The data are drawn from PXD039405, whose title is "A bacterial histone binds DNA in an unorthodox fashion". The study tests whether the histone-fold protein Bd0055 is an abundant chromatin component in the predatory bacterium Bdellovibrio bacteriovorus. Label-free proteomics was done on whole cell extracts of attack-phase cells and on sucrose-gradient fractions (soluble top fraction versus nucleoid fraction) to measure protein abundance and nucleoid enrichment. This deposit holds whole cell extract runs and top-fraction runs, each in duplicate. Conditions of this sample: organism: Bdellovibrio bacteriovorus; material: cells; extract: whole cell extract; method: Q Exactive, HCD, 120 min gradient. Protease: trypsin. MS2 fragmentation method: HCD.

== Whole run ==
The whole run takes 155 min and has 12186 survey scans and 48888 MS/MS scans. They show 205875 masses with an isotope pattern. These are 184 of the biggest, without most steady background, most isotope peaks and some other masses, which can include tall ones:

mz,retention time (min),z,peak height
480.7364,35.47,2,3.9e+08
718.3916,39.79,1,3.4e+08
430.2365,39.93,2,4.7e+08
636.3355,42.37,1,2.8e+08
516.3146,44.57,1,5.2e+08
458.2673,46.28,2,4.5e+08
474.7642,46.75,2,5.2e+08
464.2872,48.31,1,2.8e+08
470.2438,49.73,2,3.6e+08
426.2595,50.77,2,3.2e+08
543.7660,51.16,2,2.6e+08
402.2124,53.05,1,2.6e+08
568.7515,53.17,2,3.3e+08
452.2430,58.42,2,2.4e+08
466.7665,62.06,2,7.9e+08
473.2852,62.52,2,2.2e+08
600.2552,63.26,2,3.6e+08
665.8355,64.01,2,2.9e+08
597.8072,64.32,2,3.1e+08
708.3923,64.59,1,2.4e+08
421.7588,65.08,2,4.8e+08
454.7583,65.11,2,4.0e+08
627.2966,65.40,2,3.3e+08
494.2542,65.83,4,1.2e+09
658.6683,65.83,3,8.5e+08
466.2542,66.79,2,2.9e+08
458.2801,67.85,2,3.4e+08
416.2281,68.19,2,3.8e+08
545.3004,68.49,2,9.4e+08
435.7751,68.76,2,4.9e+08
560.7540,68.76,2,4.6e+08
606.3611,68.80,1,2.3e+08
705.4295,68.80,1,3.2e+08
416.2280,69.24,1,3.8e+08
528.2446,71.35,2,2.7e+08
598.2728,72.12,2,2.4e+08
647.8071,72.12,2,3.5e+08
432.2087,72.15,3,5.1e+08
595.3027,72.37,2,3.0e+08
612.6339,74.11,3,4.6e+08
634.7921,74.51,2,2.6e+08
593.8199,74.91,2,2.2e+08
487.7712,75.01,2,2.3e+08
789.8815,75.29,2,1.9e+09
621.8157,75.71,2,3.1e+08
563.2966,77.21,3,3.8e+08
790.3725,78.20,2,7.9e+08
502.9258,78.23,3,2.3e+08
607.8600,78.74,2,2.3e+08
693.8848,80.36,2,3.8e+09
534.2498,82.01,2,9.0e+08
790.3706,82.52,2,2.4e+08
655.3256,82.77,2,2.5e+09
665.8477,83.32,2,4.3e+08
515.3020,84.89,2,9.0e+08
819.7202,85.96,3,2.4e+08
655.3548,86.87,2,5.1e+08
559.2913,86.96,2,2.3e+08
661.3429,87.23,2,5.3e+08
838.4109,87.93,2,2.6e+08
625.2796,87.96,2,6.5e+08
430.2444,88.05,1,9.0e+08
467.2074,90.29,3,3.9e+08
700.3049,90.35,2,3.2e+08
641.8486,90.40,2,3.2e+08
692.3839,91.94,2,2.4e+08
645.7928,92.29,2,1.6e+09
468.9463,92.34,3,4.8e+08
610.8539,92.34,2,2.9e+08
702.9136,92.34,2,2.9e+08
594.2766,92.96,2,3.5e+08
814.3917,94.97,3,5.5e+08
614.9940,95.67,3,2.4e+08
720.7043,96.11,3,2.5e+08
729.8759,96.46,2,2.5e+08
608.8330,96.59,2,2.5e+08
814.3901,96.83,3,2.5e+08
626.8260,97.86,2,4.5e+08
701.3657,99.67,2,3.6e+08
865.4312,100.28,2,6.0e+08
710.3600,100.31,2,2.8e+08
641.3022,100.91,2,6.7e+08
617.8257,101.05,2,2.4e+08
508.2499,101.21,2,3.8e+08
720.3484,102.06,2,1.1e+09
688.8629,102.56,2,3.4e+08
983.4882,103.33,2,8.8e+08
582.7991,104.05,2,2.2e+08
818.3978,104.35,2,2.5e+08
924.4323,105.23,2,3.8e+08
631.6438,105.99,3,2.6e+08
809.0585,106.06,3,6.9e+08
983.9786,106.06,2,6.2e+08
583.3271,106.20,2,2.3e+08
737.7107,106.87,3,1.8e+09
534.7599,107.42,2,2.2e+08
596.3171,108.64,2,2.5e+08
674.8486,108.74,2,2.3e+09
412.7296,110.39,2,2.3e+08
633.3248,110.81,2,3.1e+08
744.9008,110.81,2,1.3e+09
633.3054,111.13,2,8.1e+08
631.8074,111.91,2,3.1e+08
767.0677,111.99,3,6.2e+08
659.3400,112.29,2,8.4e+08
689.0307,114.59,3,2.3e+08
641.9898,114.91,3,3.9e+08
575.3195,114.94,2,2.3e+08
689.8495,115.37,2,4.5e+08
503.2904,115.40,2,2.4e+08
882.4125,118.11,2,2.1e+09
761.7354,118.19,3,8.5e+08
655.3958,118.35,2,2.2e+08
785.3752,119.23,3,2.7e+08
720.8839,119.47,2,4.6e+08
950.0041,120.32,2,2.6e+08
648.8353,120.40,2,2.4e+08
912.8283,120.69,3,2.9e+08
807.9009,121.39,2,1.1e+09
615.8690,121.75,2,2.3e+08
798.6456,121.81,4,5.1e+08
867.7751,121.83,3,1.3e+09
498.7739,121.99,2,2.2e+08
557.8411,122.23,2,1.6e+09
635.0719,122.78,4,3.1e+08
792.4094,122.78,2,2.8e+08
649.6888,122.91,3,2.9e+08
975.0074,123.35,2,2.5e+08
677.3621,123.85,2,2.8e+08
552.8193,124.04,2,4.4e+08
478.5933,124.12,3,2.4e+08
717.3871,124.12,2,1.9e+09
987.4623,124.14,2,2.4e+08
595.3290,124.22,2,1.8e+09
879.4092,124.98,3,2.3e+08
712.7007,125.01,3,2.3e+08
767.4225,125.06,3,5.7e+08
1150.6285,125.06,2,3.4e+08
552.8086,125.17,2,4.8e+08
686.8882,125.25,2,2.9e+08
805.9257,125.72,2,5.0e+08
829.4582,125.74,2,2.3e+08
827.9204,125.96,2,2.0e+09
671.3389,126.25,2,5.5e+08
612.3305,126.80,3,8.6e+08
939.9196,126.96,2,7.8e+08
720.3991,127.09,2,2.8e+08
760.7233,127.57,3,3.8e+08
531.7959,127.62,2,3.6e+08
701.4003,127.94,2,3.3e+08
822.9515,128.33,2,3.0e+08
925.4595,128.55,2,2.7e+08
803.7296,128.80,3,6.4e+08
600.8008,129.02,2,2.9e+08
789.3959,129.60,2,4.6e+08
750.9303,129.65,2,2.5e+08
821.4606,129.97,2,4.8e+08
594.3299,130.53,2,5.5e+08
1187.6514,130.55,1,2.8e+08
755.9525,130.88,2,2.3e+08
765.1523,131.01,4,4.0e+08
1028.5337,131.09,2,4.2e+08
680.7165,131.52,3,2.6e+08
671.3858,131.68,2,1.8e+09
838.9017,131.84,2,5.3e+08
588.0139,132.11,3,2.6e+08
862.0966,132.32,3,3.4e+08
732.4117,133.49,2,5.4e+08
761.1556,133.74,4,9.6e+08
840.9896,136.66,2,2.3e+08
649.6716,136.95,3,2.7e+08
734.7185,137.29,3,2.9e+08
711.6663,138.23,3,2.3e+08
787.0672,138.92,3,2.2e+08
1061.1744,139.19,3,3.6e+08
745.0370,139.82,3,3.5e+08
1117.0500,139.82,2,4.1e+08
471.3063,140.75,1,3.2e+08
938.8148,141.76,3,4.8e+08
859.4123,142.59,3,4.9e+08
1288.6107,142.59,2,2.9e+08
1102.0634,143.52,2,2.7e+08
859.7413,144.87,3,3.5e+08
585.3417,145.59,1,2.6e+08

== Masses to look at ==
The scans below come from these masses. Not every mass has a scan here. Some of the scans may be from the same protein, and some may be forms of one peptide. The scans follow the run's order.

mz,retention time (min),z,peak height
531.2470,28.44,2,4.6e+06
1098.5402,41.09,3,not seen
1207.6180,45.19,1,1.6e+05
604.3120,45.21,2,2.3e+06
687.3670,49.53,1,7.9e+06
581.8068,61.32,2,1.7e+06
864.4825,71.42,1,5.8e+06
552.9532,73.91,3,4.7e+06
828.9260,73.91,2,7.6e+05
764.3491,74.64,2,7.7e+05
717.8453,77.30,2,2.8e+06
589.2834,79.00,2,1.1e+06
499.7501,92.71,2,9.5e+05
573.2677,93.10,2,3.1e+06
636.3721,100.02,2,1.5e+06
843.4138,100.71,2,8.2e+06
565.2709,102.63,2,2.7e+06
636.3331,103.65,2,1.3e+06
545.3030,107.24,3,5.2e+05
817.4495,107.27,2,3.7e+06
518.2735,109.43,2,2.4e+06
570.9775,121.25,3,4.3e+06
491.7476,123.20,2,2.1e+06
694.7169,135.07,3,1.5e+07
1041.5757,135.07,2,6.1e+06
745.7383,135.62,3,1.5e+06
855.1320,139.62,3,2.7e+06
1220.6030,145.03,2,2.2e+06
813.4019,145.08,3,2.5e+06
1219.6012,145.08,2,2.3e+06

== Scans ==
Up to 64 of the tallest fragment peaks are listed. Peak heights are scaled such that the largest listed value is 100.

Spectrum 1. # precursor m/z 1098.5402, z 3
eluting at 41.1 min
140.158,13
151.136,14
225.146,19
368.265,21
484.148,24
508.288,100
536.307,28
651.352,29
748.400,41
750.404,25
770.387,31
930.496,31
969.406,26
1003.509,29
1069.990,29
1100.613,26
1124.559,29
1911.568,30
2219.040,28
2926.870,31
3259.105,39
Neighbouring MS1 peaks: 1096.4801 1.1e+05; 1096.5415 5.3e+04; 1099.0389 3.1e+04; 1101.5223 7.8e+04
Top candidate: no peptide assigned

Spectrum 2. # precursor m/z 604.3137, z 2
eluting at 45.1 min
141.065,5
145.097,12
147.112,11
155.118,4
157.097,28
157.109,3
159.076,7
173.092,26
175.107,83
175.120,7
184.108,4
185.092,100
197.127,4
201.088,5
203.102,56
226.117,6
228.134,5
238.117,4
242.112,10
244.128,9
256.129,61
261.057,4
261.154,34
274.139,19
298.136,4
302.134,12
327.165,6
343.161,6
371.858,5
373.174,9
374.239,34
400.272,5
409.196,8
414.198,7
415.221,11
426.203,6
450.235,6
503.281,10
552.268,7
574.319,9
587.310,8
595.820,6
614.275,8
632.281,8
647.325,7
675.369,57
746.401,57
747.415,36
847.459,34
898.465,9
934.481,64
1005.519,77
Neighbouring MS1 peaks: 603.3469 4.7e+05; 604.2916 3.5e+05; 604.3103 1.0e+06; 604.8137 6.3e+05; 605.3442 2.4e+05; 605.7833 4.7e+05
Top candidate: TTASTATAEINK 99%
Matched peaks: 141.065 int(AS-H2O) | 145.097 int(TA-CO) | 147.112 y1 | 159.076 int(AS) | 173.092 int(TA) | 175.107 a2 | 185.092 b2-H2O | 201.088 int(AE) | 203.102 b2 | 228.134 int(IN) | 244.128 y2-NH3 | 256.129 b3-H2O | 261.154 y2 | 274.139 b3 | 302.134 int(TAE) | 343.161 b4-H2O | 374.239 y3 | 415.221 y8-H2O(2+) | 503.281 y4 | 574.319 y5 | 675.369 y6 | 746.401 y7 | 847.459 y8 | 934.481 y9 | 1005.519 y10

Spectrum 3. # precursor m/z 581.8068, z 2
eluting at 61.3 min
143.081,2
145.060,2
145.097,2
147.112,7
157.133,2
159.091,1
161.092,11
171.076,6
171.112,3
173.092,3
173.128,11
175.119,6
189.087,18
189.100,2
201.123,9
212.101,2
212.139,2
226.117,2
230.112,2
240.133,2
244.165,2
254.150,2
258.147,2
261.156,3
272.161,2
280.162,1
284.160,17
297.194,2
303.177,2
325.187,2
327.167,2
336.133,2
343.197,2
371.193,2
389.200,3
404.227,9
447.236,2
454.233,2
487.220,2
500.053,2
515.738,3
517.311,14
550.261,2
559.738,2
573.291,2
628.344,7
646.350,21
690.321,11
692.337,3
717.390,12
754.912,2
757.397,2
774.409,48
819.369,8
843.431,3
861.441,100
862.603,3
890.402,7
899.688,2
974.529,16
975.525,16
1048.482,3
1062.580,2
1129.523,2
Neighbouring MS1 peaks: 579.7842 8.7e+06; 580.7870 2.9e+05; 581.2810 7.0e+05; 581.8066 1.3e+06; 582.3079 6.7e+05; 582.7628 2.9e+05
Top candidate: TSLSGAELTQR 99%
Matched peaks: 145.060 int(SG) | 161.092 a2 | 171.076 b2-H2O | 173.128 int(SL-CO) | 175.119 y1 | 189.087 b2 | 201.123 int(SL) | 212.101 int(TQ-H2O) | 230.112 int(TQ) | 240.133 int(LSG-H2O) | 258.147 int(LSG) | 284.160 b3-H2O | 303.177 y2 | 325.187 int(LTQ-H2O) | 343.197 int(LTQ) | 371.193 b4-H2O | 389.200 b4 | 404.227 y3 | 517.311 y4 | 573.291 parent-NH3(2+) | 628.344 y5-H2O | 646.350 y5 | 717.390 y6 | 774.409 y7 | 843.431 y8-H2O | 861.441 y8 | 974.529 y9 | 975.525 y9+i

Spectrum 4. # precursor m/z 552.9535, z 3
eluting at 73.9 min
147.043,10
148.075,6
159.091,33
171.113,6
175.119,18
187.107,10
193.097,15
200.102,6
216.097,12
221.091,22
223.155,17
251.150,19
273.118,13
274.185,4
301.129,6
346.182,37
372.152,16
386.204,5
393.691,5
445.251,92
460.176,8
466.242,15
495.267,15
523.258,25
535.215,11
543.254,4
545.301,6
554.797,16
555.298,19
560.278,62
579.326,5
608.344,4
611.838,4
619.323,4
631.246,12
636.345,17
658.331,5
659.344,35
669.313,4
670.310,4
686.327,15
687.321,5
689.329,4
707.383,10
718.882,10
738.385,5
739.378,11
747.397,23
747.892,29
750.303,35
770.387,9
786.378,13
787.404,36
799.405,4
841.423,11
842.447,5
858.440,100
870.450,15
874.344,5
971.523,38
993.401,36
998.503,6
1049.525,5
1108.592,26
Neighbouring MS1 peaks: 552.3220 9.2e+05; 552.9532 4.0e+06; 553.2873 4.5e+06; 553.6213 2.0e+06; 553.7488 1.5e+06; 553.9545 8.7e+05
Top candidate: YGSQIHIAQVDVGNR 99%
Matched peaks: 175.119 y1 | 193.097 a2 | 200.102 int(AQ) | 216.097 int(SQ) | 221.091 b2 | 223.155 int(IH-CO) | 251.150 int(IH) | 273.118 int(GSQ) | 346.182 y3 | 386.204 int(GSQI) | 445.251 y4 | 466.242 int(SQIH) | 543.254 y5-NH3 | 554.797 y10(2+) | 555.298 y10(2+)+i | 560.278 y5 | 658.331 a6 | 659.344 y6 | 686.327 b6 | 718.882 y13(2+) | 738.385 y14-H2O(2+) | 747.397 y14(2+) | 747.892 y14(2+)+i | 787.404 y7 | 799.405 b7 | 841.423 y8-NH3 | 842.447 a8 | 858.440 y8 | 870.450 b8 | 971.523 y9 | 998.503 b9 | 1108.592 y10

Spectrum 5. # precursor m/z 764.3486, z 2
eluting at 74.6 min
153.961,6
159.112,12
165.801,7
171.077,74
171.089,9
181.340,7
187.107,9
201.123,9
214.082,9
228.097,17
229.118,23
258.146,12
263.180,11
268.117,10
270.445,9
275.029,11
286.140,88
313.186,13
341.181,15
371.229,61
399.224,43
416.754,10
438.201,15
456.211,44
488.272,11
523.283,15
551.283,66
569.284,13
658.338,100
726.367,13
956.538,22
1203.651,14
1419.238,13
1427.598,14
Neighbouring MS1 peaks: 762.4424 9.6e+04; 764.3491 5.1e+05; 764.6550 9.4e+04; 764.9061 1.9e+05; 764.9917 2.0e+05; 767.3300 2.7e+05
Top candidate: not identified

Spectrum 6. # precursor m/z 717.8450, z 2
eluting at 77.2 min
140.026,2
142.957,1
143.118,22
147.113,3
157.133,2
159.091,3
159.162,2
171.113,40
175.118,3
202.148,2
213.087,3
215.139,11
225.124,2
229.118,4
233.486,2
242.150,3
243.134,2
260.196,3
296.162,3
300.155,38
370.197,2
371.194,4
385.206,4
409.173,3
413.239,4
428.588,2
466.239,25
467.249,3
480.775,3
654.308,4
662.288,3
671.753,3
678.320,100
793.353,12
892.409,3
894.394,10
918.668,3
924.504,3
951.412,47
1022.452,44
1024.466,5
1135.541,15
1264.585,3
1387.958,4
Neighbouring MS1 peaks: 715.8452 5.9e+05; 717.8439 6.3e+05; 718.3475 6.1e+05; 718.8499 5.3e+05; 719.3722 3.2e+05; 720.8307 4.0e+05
Top candidate: AVELAGTDPDYAGR 99%
Matched peaks: 143.118 a2 | 171.113 b2 | 175.118 y1 | 213.087 int(DP) | 215.139 int(EL-CO) | 225.124 int(EL-H2O) | 229.118 int(VE) | 242.150 int(LAG) | 243.134 int(EL) | 300.155 b3 | 371.194 int(ELAG) | 413.239 b4 | 466.239 y4 | 678.320 y6 | 793.353 y7 | 894.394 y8 | 951.412 y9 | 1022.452 y10 | 1135.541 y11 | 1264.585 y12

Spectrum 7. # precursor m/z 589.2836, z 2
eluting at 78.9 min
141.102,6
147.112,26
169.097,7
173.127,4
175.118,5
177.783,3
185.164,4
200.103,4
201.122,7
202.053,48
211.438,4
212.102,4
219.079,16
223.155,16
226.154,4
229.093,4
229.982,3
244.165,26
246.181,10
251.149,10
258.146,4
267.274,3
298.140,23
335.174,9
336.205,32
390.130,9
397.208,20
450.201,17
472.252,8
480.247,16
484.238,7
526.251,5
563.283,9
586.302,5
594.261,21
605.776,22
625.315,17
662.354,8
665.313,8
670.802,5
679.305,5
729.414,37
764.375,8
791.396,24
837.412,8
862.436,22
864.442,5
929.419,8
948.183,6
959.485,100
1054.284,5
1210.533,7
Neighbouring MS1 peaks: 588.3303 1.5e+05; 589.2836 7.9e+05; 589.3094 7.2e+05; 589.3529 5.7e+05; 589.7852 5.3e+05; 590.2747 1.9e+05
Top candidate: AM[Oxidation]PAEVLDGMK 99%
Matched peaks: 147.112 y1 | 219.079 b2 | 298.140 int(PAE) | 335.174 y3 | 397.208 int(PAEV) | 450.201 y4 | 480.247 y9(2+) | 563.283 y5 | 625.315 int(PAEVLD) | 662.354 y6 | 791.396 y7 | 862.436 y8 | 959.485 y9

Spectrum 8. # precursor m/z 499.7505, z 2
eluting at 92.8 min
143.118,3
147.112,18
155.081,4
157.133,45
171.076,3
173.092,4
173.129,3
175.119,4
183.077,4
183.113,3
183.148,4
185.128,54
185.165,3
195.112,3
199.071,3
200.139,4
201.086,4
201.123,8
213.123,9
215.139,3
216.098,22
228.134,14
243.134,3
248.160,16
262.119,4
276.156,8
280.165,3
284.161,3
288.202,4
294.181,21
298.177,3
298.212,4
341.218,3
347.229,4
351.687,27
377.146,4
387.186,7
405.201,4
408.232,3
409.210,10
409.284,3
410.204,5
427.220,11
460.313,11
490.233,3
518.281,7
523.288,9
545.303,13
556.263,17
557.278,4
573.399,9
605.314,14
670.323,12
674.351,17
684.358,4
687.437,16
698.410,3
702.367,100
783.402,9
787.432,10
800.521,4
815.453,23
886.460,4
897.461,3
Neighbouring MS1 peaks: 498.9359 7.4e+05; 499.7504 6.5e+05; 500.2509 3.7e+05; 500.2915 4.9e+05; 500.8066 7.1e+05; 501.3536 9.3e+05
Top candidate: TNINFDFK 90%
Matched peaks: 147.112 y1 | 199.071 b2-NH3 | 216.098 b2 | 294.181 y2 | 409.210 y3 | 670.323 y5 | 783.402 y6
Looks chimeric with: ALLPSLEEK/2 at m/z 500.29, with 185.128 b2 | 276.156 y2 | 298.212 b3 | 405.201 y3 | 518.281 y4 | 605.314 y5 | 702.367 y6 | 815.453 y7

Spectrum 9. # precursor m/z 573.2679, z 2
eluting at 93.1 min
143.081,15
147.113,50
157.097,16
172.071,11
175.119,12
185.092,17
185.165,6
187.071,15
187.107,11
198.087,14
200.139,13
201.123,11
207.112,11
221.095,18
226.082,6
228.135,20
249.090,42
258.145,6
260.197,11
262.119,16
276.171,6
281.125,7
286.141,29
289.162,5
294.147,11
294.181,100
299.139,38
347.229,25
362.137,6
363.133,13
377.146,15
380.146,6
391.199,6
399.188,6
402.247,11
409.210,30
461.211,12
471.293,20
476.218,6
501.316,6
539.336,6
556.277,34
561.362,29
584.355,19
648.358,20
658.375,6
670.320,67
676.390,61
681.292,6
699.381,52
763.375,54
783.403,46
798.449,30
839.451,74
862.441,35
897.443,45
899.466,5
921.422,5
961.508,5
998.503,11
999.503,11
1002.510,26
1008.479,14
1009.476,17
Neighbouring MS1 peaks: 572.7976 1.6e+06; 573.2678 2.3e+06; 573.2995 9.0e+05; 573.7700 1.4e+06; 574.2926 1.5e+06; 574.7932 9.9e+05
Relative to scan 8, this peptide measures about 147.03 Da heavier. Recurring here: scan 8's y1, y2, y3, y5 and y6. Moved by the same mass: that scan's b2 to 363.133 (b3 here).
Top candidate: M[Oxidation]TNINFDFK 99%
Matched peaks: 147.113 y1 | 185.092 b2-CH4SO | 221.095 a2 | 249.090 b2 | 276.171 y2-H2O | 294.181 y2 | 363.133 b3 | 377.146 int(NFD) | 391.199 y3-H2O | 409.210 y3 | 476.218 b4 | 556.277 y4 | 670.320 y5 | 783.403 y6 | 897.443 y7 | 998.503 y8 | 999.503 y8+i
Looks chimeric with: AAYYDTLSLK/2 at m/z 572.80, with 143.081 b2 | 260.197 y2 | 347.229 y3 | 561.362 y5 | 676.390 y6 | 839.451 y7 | 1002.510 y8

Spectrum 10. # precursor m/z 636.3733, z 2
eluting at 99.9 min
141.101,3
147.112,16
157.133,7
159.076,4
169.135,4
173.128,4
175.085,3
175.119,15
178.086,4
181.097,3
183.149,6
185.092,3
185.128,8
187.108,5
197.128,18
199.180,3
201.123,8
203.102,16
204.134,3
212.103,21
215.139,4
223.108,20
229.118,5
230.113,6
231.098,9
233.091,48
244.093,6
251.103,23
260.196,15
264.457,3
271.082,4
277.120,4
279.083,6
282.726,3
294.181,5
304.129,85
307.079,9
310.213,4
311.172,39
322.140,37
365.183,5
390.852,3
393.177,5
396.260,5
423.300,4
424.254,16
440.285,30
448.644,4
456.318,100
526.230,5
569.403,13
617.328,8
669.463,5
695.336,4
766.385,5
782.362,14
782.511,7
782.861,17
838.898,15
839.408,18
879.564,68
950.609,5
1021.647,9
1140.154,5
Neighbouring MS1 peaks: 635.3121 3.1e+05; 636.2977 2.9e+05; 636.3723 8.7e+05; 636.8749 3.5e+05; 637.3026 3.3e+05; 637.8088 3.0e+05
Top candidate: YSAAPNVIPVIK 99%
Matched peaks: 147.112 y1 | 159.076 int(SA) | 169.135 int(PV-CO) | 197.128 int(PV) | 212.103 int(PN) | 223.108 a2 | 230.113 int(SAA) | 233.091 b2-H2O | 251.103 b2 | 260.196 y2 | 304.129 b3-H2O | 310.213 int(VIP) | 311.172 int(PNV) | 322.140 b3 | 365.183 a4 | 393.177 b4 | 423.300 int(IPVI) | 424.254 int(PNVI) | 440.285 y8(2+) | 456.318 y4 | 569.403 y5 | 782.511 y7 | 879.564 y8 | 950.609 y9 | 1021.647 y10

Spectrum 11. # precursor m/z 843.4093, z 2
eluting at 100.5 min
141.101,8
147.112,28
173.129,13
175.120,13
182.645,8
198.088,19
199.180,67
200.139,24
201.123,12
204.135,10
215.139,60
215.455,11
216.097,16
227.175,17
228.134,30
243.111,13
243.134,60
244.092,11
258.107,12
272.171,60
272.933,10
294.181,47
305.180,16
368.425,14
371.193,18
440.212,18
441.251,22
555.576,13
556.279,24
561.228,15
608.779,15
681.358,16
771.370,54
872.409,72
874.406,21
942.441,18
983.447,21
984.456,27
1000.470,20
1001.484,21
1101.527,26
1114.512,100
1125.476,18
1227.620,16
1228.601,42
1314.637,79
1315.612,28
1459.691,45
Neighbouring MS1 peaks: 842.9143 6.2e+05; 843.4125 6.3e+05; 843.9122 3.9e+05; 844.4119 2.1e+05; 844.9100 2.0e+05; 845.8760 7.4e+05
Top candidate: no peptide assigned

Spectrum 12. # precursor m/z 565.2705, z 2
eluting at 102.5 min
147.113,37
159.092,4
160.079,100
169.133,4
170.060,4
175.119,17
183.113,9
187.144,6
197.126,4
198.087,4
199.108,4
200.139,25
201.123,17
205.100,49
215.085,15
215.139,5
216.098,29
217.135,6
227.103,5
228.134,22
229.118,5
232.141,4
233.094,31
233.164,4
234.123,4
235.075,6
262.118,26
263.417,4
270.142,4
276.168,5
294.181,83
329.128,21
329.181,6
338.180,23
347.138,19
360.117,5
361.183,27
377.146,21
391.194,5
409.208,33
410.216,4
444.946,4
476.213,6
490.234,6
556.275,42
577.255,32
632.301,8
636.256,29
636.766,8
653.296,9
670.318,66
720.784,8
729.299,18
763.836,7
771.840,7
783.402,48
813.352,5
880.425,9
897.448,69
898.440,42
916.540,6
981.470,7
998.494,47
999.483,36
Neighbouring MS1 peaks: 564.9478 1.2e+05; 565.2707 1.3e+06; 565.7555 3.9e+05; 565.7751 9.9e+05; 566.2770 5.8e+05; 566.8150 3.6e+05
Compared with scan 9, this peptide measures about 15.99 Da lighter. Shared peaks include scan 9's y1, y2, y3, y4, y5, y6, y7 and y8. Shifted by that mass: scan 9's b2 to 233.094, b3 to 347.138.
Top candidate: MTNINFDFK 99%
Matched peaks: 147.113 y1 | 198.087 int(TN-H2O) | 200.139 int(NI-CO) | 205.100 a2 | 215.085 b2-H2O | 216.098 int(TN) | 228.134 int(NI) | 233.094 b2 | 234.123 int(NF-CO) | 262.118 int(NF) | 276.168 y2-H2O | 294.181 y2 | 329.128 b3-H2O | 329.181 int(TNI) | 347.138 b3 | 377.146 int(NFD) | 391.194 y3-H2O | 409.208 y3 | 556.275 y4 | 653.296 y5-NH3 | 670.318 y5 | 783.402 y6 | 880.425 y7-NH3 | 897.448 y7 | 981.470 y8-NH3 | 998.494 y8

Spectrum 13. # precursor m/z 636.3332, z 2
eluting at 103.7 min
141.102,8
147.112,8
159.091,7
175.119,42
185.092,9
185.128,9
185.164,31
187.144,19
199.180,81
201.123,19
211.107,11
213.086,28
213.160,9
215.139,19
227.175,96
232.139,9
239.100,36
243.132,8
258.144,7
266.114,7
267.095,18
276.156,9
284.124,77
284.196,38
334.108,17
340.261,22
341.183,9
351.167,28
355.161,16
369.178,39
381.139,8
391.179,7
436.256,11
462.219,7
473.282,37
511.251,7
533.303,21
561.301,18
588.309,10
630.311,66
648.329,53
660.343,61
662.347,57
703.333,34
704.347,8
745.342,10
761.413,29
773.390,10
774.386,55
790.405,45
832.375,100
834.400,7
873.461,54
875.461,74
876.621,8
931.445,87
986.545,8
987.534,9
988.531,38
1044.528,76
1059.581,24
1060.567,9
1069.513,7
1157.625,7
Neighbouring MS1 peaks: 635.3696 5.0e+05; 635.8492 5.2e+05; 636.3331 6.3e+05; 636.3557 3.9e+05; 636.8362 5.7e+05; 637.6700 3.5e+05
Top candidate: DPALNLSGTLDR 99%
Matched peaks: 175.119 y1 | 185.092 a2 | 213.086 b2 | 258.144 int(LSG) | 266.114 b3-H2O | 284.124 b3 | 511.251 b5 | 561.301 y5 | 630.311 y6-H2O | 648.329 y6 | 761.413 y7 | 875.461 y8 | 988.531 y9 | 1059.581 y10
Looks chimeric with: LLLVEDDQGLR/2 at m/z 635.85, with 227.175 b2 | 340.261 b3 | 473.282 y4 | 588.309 y5 | 703.333 y6 | 832.375 y7 | 931.445 y8 | 1044.528 y9

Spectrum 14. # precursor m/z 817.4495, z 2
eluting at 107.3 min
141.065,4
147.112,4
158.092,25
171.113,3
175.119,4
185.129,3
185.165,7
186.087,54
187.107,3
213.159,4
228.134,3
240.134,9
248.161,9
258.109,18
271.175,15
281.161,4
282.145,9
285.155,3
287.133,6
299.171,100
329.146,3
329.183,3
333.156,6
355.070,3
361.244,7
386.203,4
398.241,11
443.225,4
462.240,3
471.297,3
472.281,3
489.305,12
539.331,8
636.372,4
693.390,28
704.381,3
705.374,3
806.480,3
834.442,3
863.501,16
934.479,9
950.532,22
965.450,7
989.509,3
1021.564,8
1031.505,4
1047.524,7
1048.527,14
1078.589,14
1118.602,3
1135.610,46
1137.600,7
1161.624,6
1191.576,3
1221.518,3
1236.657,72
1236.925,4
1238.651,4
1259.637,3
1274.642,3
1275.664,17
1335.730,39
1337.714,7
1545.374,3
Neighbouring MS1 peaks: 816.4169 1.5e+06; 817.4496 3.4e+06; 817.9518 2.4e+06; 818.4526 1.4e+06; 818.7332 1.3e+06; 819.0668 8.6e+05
Top candidate: NAIVTGGASGIGFQITK 99%
Matched peaks: 147.112 y1 | 158.092 a2 | 171.113 int(GI) | 185.129 int(AI) | 185.165 int(IV-CO) | 186.087 b2 | 213.159 int(IV) | 228.134 int(GIG) | 248.161 y2 | 271.175 a3 | 281.161 b3-H2O | 282.145 b3-NH3 | 287.133 int(TGGA) | 299.171 b3 | 329.183 int(ASGI) | 333.156 int(GFQ) | 361.244 y3 | 398.241 b4 | 471.297 y4-H2O | 472.281 y4-NH3 | 489.305 y4 | 636.372 y5 | 693.390 y6 | 806.480 y7 | 863.501 y8 | 950.532 y9 | 1021.564 y10 | 1078.589 y11 | 1135.610 y12 | 1236.657 y13 | 1335.730 y14

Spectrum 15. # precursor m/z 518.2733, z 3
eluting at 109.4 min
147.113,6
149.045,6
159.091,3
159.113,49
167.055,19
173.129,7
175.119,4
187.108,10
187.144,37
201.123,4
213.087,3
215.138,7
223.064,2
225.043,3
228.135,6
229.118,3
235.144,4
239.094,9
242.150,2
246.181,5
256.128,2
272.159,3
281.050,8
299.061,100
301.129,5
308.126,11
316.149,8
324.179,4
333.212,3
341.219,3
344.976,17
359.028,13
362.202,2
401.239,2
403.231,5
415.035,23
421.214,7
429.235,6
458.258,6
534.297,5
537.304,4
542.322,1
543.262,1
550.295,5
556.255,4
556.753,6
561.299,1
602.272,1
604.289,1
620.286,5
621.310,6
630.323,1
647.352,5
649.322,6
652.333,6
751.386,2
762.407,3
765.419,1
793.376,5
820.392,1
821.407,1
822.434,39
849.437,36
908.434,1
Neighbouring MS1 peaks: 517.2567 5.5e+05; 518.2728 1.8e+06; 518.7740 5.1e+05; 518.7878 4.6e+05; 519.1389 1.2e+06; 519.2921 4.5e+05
Top candidate: unknown

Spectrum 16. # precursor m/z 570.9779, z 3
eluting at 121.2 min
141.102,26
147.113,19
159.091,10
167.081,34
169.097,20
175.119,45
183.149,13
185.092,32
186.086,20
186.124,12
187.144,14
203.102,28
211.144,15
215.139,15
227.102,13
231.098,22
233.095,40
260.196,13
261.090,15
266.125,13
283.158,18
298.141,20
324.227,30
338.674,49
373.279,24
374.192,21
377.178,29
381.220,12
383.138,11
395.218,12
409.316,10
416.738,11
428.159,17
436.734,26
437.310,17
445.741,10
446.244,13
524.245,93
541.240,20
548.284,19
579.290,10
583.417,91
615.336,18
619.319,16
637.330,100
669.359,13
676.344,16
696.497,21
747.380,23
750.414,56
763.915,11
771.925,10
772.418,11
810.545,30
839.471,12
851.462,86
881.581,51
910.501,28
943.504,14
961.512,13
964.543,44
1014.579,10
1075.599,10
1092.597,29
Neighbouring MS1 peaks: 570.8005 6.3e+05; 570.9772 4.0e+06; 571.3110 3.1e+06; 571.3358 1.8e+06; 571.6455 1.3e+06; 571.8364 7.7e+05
Top candidate: APEALHQITILFSDR 99%
Matched peaks: 141.102 a2 | 169.097 b2 | 175.119 y1 | 187.144 int(IT-CO) | 215.139 int(IT) | 227.102 int(PE) | 266.125 int(HQ) | 298.141 b3 | 374.192 b7(2+) | 377.178 y3 | 524.245 y4 | 548.284 int(PEALH) | 615.336 y10(2+) | 619.319 b6 | 637.330 y5 | 676.344 int(PEALHQ) | 747.380 b7 | 750.414 y6 | 771.925 y13(2+) | 851.462 y7 | 943.504 b9-H2O | 961.512 b9 | 964.543 y8 | 1092.597 y9

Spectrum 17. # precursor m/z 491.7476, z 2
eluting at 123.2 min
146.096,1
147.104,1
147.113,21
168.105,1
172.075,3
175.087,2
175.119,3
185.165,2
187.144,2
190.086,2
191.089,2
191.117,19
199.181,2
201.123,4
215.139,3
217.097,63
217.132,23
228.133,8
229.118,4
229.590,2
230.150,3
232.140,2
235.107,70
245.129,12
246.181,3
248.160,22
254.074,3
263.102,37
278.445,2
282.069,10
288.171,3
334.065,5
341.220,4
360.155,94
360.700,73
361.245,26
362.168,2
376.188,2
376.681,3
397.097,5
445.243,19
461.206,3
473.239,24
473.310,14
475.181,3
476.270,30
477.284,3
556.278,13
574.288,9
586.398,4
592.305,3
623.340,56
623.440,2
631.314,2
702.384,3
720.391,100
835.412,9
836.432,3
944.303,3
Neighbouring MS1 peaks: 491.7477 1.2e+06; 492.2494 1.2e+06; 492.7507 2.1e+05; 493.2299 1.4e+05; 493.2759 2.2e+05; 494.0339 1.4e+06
Top candidate: FDPFDLTK 99%
Matched peaks: 147.113 y1 | 187.144 int(LT-CO) | 201.123 int(DL-CO) | 215.139 int(LT) | 217.132 int(PF-CO) | 229.118 int(DL) | 230.150 y2-H2O | 235.107 a2 | 245.129 int(PF) | 248.160 y2 | 263.102 b2 | 360.155 b3 | 360.700 y6(2+) | 361.245 y3 | 376.188 int(FDL) | 473.239 int(PFDL) | 475.181 int(DPFD) | 476.270 y4 | 574.288 int(PFDLT) | 623.340 y5 | 702.384 y6-H2O | 720.391 y6 | 835.412 y7

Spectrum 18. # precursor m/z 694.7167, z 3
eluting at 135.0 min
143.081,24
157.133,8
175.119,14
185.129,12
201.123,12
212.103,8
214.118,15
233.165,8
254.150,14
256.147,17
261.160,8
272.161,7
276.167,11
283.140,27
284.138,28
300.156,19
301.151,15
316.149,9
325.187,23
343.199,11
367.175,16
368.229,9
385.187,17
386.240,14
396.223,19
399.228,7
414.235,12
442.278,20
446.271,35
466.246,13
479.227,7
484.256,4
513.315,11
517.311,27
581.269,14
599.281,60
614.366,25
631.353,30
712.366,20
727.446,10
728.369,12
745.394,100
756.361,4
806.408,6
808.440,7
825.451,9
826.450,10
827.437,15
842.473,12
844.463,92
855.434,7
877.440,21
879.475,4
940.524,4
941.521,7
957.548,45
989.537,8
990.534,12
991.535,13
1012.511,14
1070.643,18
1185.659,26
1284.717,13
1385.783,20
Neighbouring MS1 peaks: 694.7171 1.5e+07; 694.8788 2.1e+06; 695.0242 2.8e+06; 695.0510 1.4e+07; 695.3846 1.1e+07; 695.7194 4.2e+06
Top candidate: AAASLPWTVDILVNNAGITR 99%
Matched peaks: 143.081 b2 | 175.119 y1 | 201.123 int(SL) | 214.118 b3 | 254.150 int(ASL-H2O) | 256.147 int(PW-CO) | 272.161 int(ASL) | 276.167 y2 | 283.140 b4-H2O | 284.138 int(PW) | 301.151 b4 | 316.149 int(TVD) | 343.199 int(AASL) | 367.175 int(PWT-H2O) | 385.187 int(PWT) | 386.240 a5 | 396.223 b5-H2O | 414.235 b5 | 446.271 y4 | 484.256 int(SLPW) | 517.311 y5 | 599.281 int(PWTVD) | 631.353 y6 | 712.366 int(PWTVDI) | 728.369 y7-NH3 | 745.394 y7 | 826.450 y8-H2O | 827.437 y8-NH3 | 844.463 y8 | 879.475 b9-H2O | 940.524 y9-NH3 | 957.548 y9 | 1012.511 b10 | 1185.659 y11 | 1284.717 y12 | 1385.783 y13

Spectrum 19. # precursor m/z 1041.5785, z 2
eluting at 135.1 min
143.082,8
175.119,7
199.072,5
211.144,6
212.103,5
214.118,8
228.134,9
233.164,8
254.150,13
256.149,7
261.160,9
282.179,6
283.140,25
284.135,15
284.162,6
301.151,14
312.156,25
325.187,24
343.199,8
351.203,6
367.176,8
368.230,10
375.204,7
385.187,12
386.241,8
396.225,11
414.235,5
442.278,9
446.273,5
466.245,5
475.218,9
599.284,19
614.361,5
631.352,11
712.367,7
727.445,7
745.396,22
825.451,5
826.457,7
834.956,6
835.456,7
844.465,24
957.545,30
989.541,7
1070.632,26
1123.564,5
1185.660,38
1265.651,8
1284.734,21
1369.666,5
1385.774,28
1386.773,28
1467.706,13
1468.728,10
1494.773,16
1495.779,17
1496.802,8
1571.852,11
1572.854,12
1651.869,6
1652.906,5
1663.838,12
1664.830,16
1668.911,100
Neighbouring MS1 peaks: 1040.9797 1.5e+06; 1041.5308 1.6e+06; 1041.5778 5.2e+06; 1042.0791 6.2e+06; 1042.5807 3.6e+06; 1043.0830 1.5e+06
Same neutral mass as scan 18, at another charge and at about the same time. Shared peaks include scan 18's y4, y6, y7, y8, y9, y11, y12 and y13.
Top candidate: AAASLPWTVDILVNNAGITR 90%
Matched peaks: 143.082 b2 | 175.119 y1 | 211.144 int(LP) | 214.118 b3 | 283.140 b4-H2O | 301.151 b4 | 343.199 int(AASL) | 367.176 int(PWT-H2O) | 385.187 int(PWT) | 386.241 a5 | 396.225 b5-H2O | 414.235 b5 | 446.273 y4 | 599.284 int(PWTVD) | 631.352 y6 | 712.367 int(PWTVDI) | 745.396 y7 | 826.457 y8-H2O | 834.956 y15(2+) | 835.456 y15(2+)+i | 844.465 y8 | 957.545 y9 | 1070.632 y10 | 1185.660 y11 | 1284.734 y12 | 1385.774 y13 | 1386.773 y13+i | 1571.852 y14 | 1572.854 y14+i | 1651.869 y15-NH3 | 1668.911 y15
Looks chimeric with: IFASPVSDFEFDITAPGIR/2 at m/z 1041.53, with 261.160 b2 | 442.278 y4 | 614.361 y6 | 727.445 y7 | 989.541 y9 | 1265.651 y11 | 1467.706 y13 | 1663.838 y15

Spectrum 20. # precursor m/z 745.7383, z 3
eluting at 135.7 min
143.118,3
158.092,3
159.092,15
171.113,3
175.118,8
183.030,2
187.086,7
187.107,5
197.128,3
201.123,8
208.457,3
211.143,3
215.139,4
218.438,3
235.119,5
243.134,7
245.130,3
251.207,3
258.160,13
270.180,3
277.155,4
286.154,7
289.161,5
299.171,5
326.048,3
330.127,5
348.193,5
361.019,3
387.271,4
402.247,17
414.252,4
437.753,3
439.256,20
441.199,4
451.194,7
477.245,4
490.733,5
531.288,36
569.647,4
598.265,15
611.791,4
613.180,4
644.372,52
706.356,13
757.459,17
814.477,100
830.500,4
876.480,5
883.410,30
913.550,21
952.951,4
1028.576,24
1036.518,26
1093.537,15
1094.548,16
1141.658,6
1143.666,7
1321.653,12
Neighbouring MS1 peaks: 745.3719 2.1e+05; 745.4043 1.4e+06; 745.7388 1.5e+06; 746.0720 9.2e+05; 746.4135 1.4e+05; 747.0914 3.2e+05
Top candidate: VWPHSEFPLLDVGILELNR at M+1 99%
Matched peaks: 143.118 int(GI-CO) | 158.092 y1-NH3 | 159.092 immonium W | 171.113 int(GI) | 175.118 y1 | 211.143 int(PL) | 215.139 int(LE-CO) | 235.119 int(PH) | 243.134 int(LE) | 245.130 int(FP) | 258.160 a2 | 270.180 int(VGI) | 286.154 b2 | 289.161 y2 | 402.247 y3 | 439.256 int(PLLD) | 451.194 int(PHSE) | 490.733 b8(2+) | 531.288 y4 | 598.265 int(PHSEF) | 644.372 y5 | 757.459 y6 | 814.477 y7 | 883.410 b7 | 913.550 y8 | 1028.576 y9 | 1093.537 b9 | 1094.548 b9+i | 1141.658 y10 | 1321.653 b11

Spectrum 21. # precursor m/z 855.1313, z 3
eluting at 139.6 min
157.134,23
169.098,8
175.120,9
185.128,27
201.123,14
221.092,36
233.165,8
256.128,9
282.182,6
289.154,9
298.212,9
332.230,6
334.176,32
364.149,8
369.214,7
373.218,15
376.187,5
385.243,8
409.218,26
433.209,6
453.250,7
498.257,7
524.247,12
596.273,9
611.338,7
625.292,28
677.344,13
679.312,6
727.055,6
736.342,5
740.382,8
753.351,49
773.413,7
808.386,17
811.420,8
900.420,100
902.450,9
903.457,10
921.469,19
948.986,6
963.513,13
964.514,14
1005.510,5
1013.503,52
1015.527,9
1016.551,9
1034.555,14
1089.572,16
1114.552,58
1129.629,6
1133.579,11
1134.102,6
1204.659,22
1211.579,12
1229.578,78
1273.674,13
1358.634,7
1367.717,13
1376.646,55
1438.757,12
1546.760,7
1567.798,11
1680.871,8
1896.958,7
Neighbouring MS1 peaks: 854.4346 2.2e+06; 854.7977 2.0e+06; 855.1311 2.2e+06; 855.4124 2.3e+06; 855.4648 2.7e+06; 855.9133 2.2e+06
Top candidate: ALISPALSELEAYGLILMTEDGKK at M+1 99%
Matched peaks: 157.134 a2 | 185.128 b2 | 256.128 int(SPA) | 282.182 int(PAL) | 298.212 b3 | 332.230 y3 | 334.176 int(YGL) | 364.149 int(EAY) | 369.214 int(ISPA) | 385.243 b4 | 498.257 int(PALSE) | 611.338 int(PALSEL) | 677.344 y6 | 808.386 y7 | 903.457 y8-H2O | 921.469 y8 | 948.986 y17(2+) | 1016.551 y9-H2O | 1034.555 y9 | 1089.572 y20(2+) | 1129.629 y10-H2O | 1204.659 y11 | 1367.717 y12 | 1438.757 y13 | 1567.798 y14 | 1680.871 y15 | 1896.958 y17

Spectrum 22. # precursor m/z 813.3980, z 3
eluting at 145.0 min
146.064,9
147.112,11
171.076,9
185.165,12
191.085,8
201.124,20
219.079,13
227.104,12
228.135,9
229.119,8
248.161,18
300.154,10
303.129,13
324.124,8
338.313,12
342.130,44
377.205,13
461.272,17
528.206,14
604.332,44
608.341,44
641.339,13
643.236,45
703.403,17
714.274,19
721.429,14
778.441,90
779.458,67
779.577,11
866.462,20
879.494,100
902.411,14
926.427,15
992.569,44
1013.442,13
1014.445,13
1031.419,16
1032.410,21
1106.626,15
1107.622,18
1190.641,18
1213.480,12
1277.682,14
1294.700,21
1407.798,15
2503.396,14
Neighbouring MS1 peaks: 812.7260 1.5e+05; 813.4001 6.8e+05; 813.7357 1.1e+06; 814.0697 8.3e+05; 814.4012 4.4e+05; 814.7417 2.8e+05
Top candidate: MSPEDWDAVISTNLTGLFNVTK 90%
Matched peaks: 147.112 y1 | 191.085 a2 | 201.124 int(IS) | 219.079 b2 | 227.104 int(PE) | 228.135 int(NL) | 248.161 y2 | 303.129 int(STN) | 342.130 int(PED) | 461.272 y4 | 528.206 int(PEDW) | 604.332 y11(2+) | 608.341 y5 | 643.236 int(PEDWD) | 703.403 y6-H2O | 714.274 int(PEDWDA) | 721.429 y6 | 778.441 y7 | 879.494 y8 | 992.569 y9 | 1031.419 b9 | 1106.626 y10 | 1107.622 y10+i | 1190.641 y11-NH3 | 1277.682 y12-NH3 | 1294.700 y12 | 1407.798 y13

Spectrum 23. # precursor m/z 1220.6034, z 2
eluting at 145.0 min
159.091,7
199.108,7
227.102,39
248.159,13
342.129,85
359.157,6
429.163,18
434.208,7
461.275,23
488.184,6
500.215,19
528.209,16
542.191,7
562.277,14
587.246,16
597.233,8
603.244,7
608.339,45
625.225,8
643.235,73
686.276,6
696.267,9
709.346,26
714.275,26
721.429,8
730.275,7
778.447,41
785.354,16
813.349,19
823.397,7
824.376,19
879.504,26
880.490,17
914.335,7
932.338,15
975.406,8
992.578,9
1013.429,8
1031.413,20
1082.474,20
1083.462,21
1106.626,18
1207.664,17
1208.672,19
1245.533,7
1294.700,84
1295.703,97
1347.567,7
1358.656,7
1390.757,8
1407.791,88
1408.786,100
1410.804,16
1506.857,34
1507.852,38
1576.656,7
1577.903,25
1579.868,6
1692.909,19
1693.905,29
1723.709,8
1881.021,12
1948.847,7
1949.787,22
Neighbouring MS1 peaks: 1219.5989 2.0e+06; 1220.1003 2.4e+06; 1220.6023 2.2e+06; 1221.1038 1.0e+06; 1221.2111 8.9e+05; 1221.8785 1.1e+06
Top candidate: MSPEDWDAVISTNLTGLFNVTK at M+2 99%
Matched peaks: 159.091 immonium W | 248.159 y2 | 342.129 int(PED) | 429.163 int(SPED) | 461.275 y4 | 528.209 int(PEDW) | 542.191 b5-H2O | 608.339 y5 | 643.235 int(PEDWD) | 714.275 int(PEDWDA) | 721.429 y6 | 778.447 y7 | 879.504 y8 | 914.335 b8-H2O | 932.338 b8 | 992.578 y9 | 1031.413 b9 | 1106.626 y10 | 1207.664 y11 | 1208.672 y11+i | 1294.700 y12 | 1295.703 y12+i | 1390.757 y13-NH3 | 1407.791 y13 | 1408.786 y13+i | 1506.857 y14 | 1507.852 y14+i | 1577.903 y15 | 1692.909 y16 | 1693.905 y16+i

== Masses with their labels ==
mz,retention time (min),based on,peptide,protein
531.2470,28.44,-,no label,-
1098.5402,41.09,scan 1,no label,-
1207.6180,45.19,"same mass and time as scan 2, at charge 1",TTASTATAEINK,DNA-binding protein (Q6MPE7)
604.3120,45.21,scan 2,TTASTATAEINK,DNA-binding protein (Q6MPE7)
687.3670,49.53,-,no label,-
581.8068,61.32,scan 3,TSLSGAELTQR,DNA-binding protein (Q6MPE7)
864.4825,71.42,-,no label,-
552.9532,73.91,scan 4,YGSQIHIAQVDVGNR,fabG
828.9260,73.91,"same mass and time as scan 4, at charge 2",YGSQIHIAQVDVGNR,fabG
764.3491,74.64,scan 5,no label,-
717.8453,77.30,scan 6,AVELAGTDPDYAGR,catA
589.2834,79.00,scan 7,AM[Oxidation]PAEVLDGMK,fabG
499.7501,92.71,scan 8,TNINFDFK,fabG
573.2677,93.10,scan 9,M[Oxidation]TNINFDFK,fabG
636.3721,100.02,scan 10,YSAAPNVIPVIK,DNA-binding protein (Q6MPE7)
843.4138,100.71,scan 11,no label,-
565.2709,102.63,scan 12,MTNINFDFK,fabG
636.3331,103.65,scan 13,DPALNLSGTLDR,catA
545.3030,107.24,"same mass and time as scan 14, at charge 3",NAIVTGGASGIGFQITK,fabG
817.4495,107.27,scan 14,NAIVTGGASGIGFQITK,fabG
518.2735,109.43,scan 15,no label,-
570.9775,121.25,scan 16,APEALHQITILFSDR,catA
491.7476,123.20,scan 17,FDPFDLTK,catA
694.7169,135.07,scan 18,AAASLPWTVDILVNNAGITR,fabG
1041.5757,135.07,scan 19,AAASLPWTVDILVNNAGITR,fabG
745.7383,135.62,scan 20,VWPHSEFPLLDVGILELNR at M+1,catA
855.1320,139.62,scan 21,ALISPALSELEAYGLILMTEDGKK at M+1,DNA-binding protein (Q6MPE7)
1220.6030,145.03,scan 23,MSPEDWDAVISTNLTGLFNVTK at M+2,fabG
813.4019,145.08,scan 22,MSPEDWDAVISTNLTGLFNVTK,fabG
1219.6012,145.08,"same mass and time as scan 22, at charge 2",MSPEDWDAVISTNLTGLFNVTK,fabG

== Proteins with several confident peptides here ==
- Scans 2, 3, 10 and 21: 4 peptides of DNA-binding protein (Bd0908, Q6MPE7). These scans cover residues 8-19, 52-62, 68-91 and 95-106 of its 184 residues.
- Scans 4, 7, 8, 9, 12, 14, 18, 19, 22 and 23: 7 peptides of 3-oxoacyl-(Acyl carrier protein) reductase (fabG, Q6MR20). These scans cover residues 1-9, 12-28, 57-71, 77-96, 103-124 and 197-207 of its 249 residues.
- Scans 6, 13, 16, 17 and 20: 5 peptides of Catalase (catA, Q6MPQ0). These scans cover residues 167-181, 228-241, 272-298 and 397-408 of its 477 residues.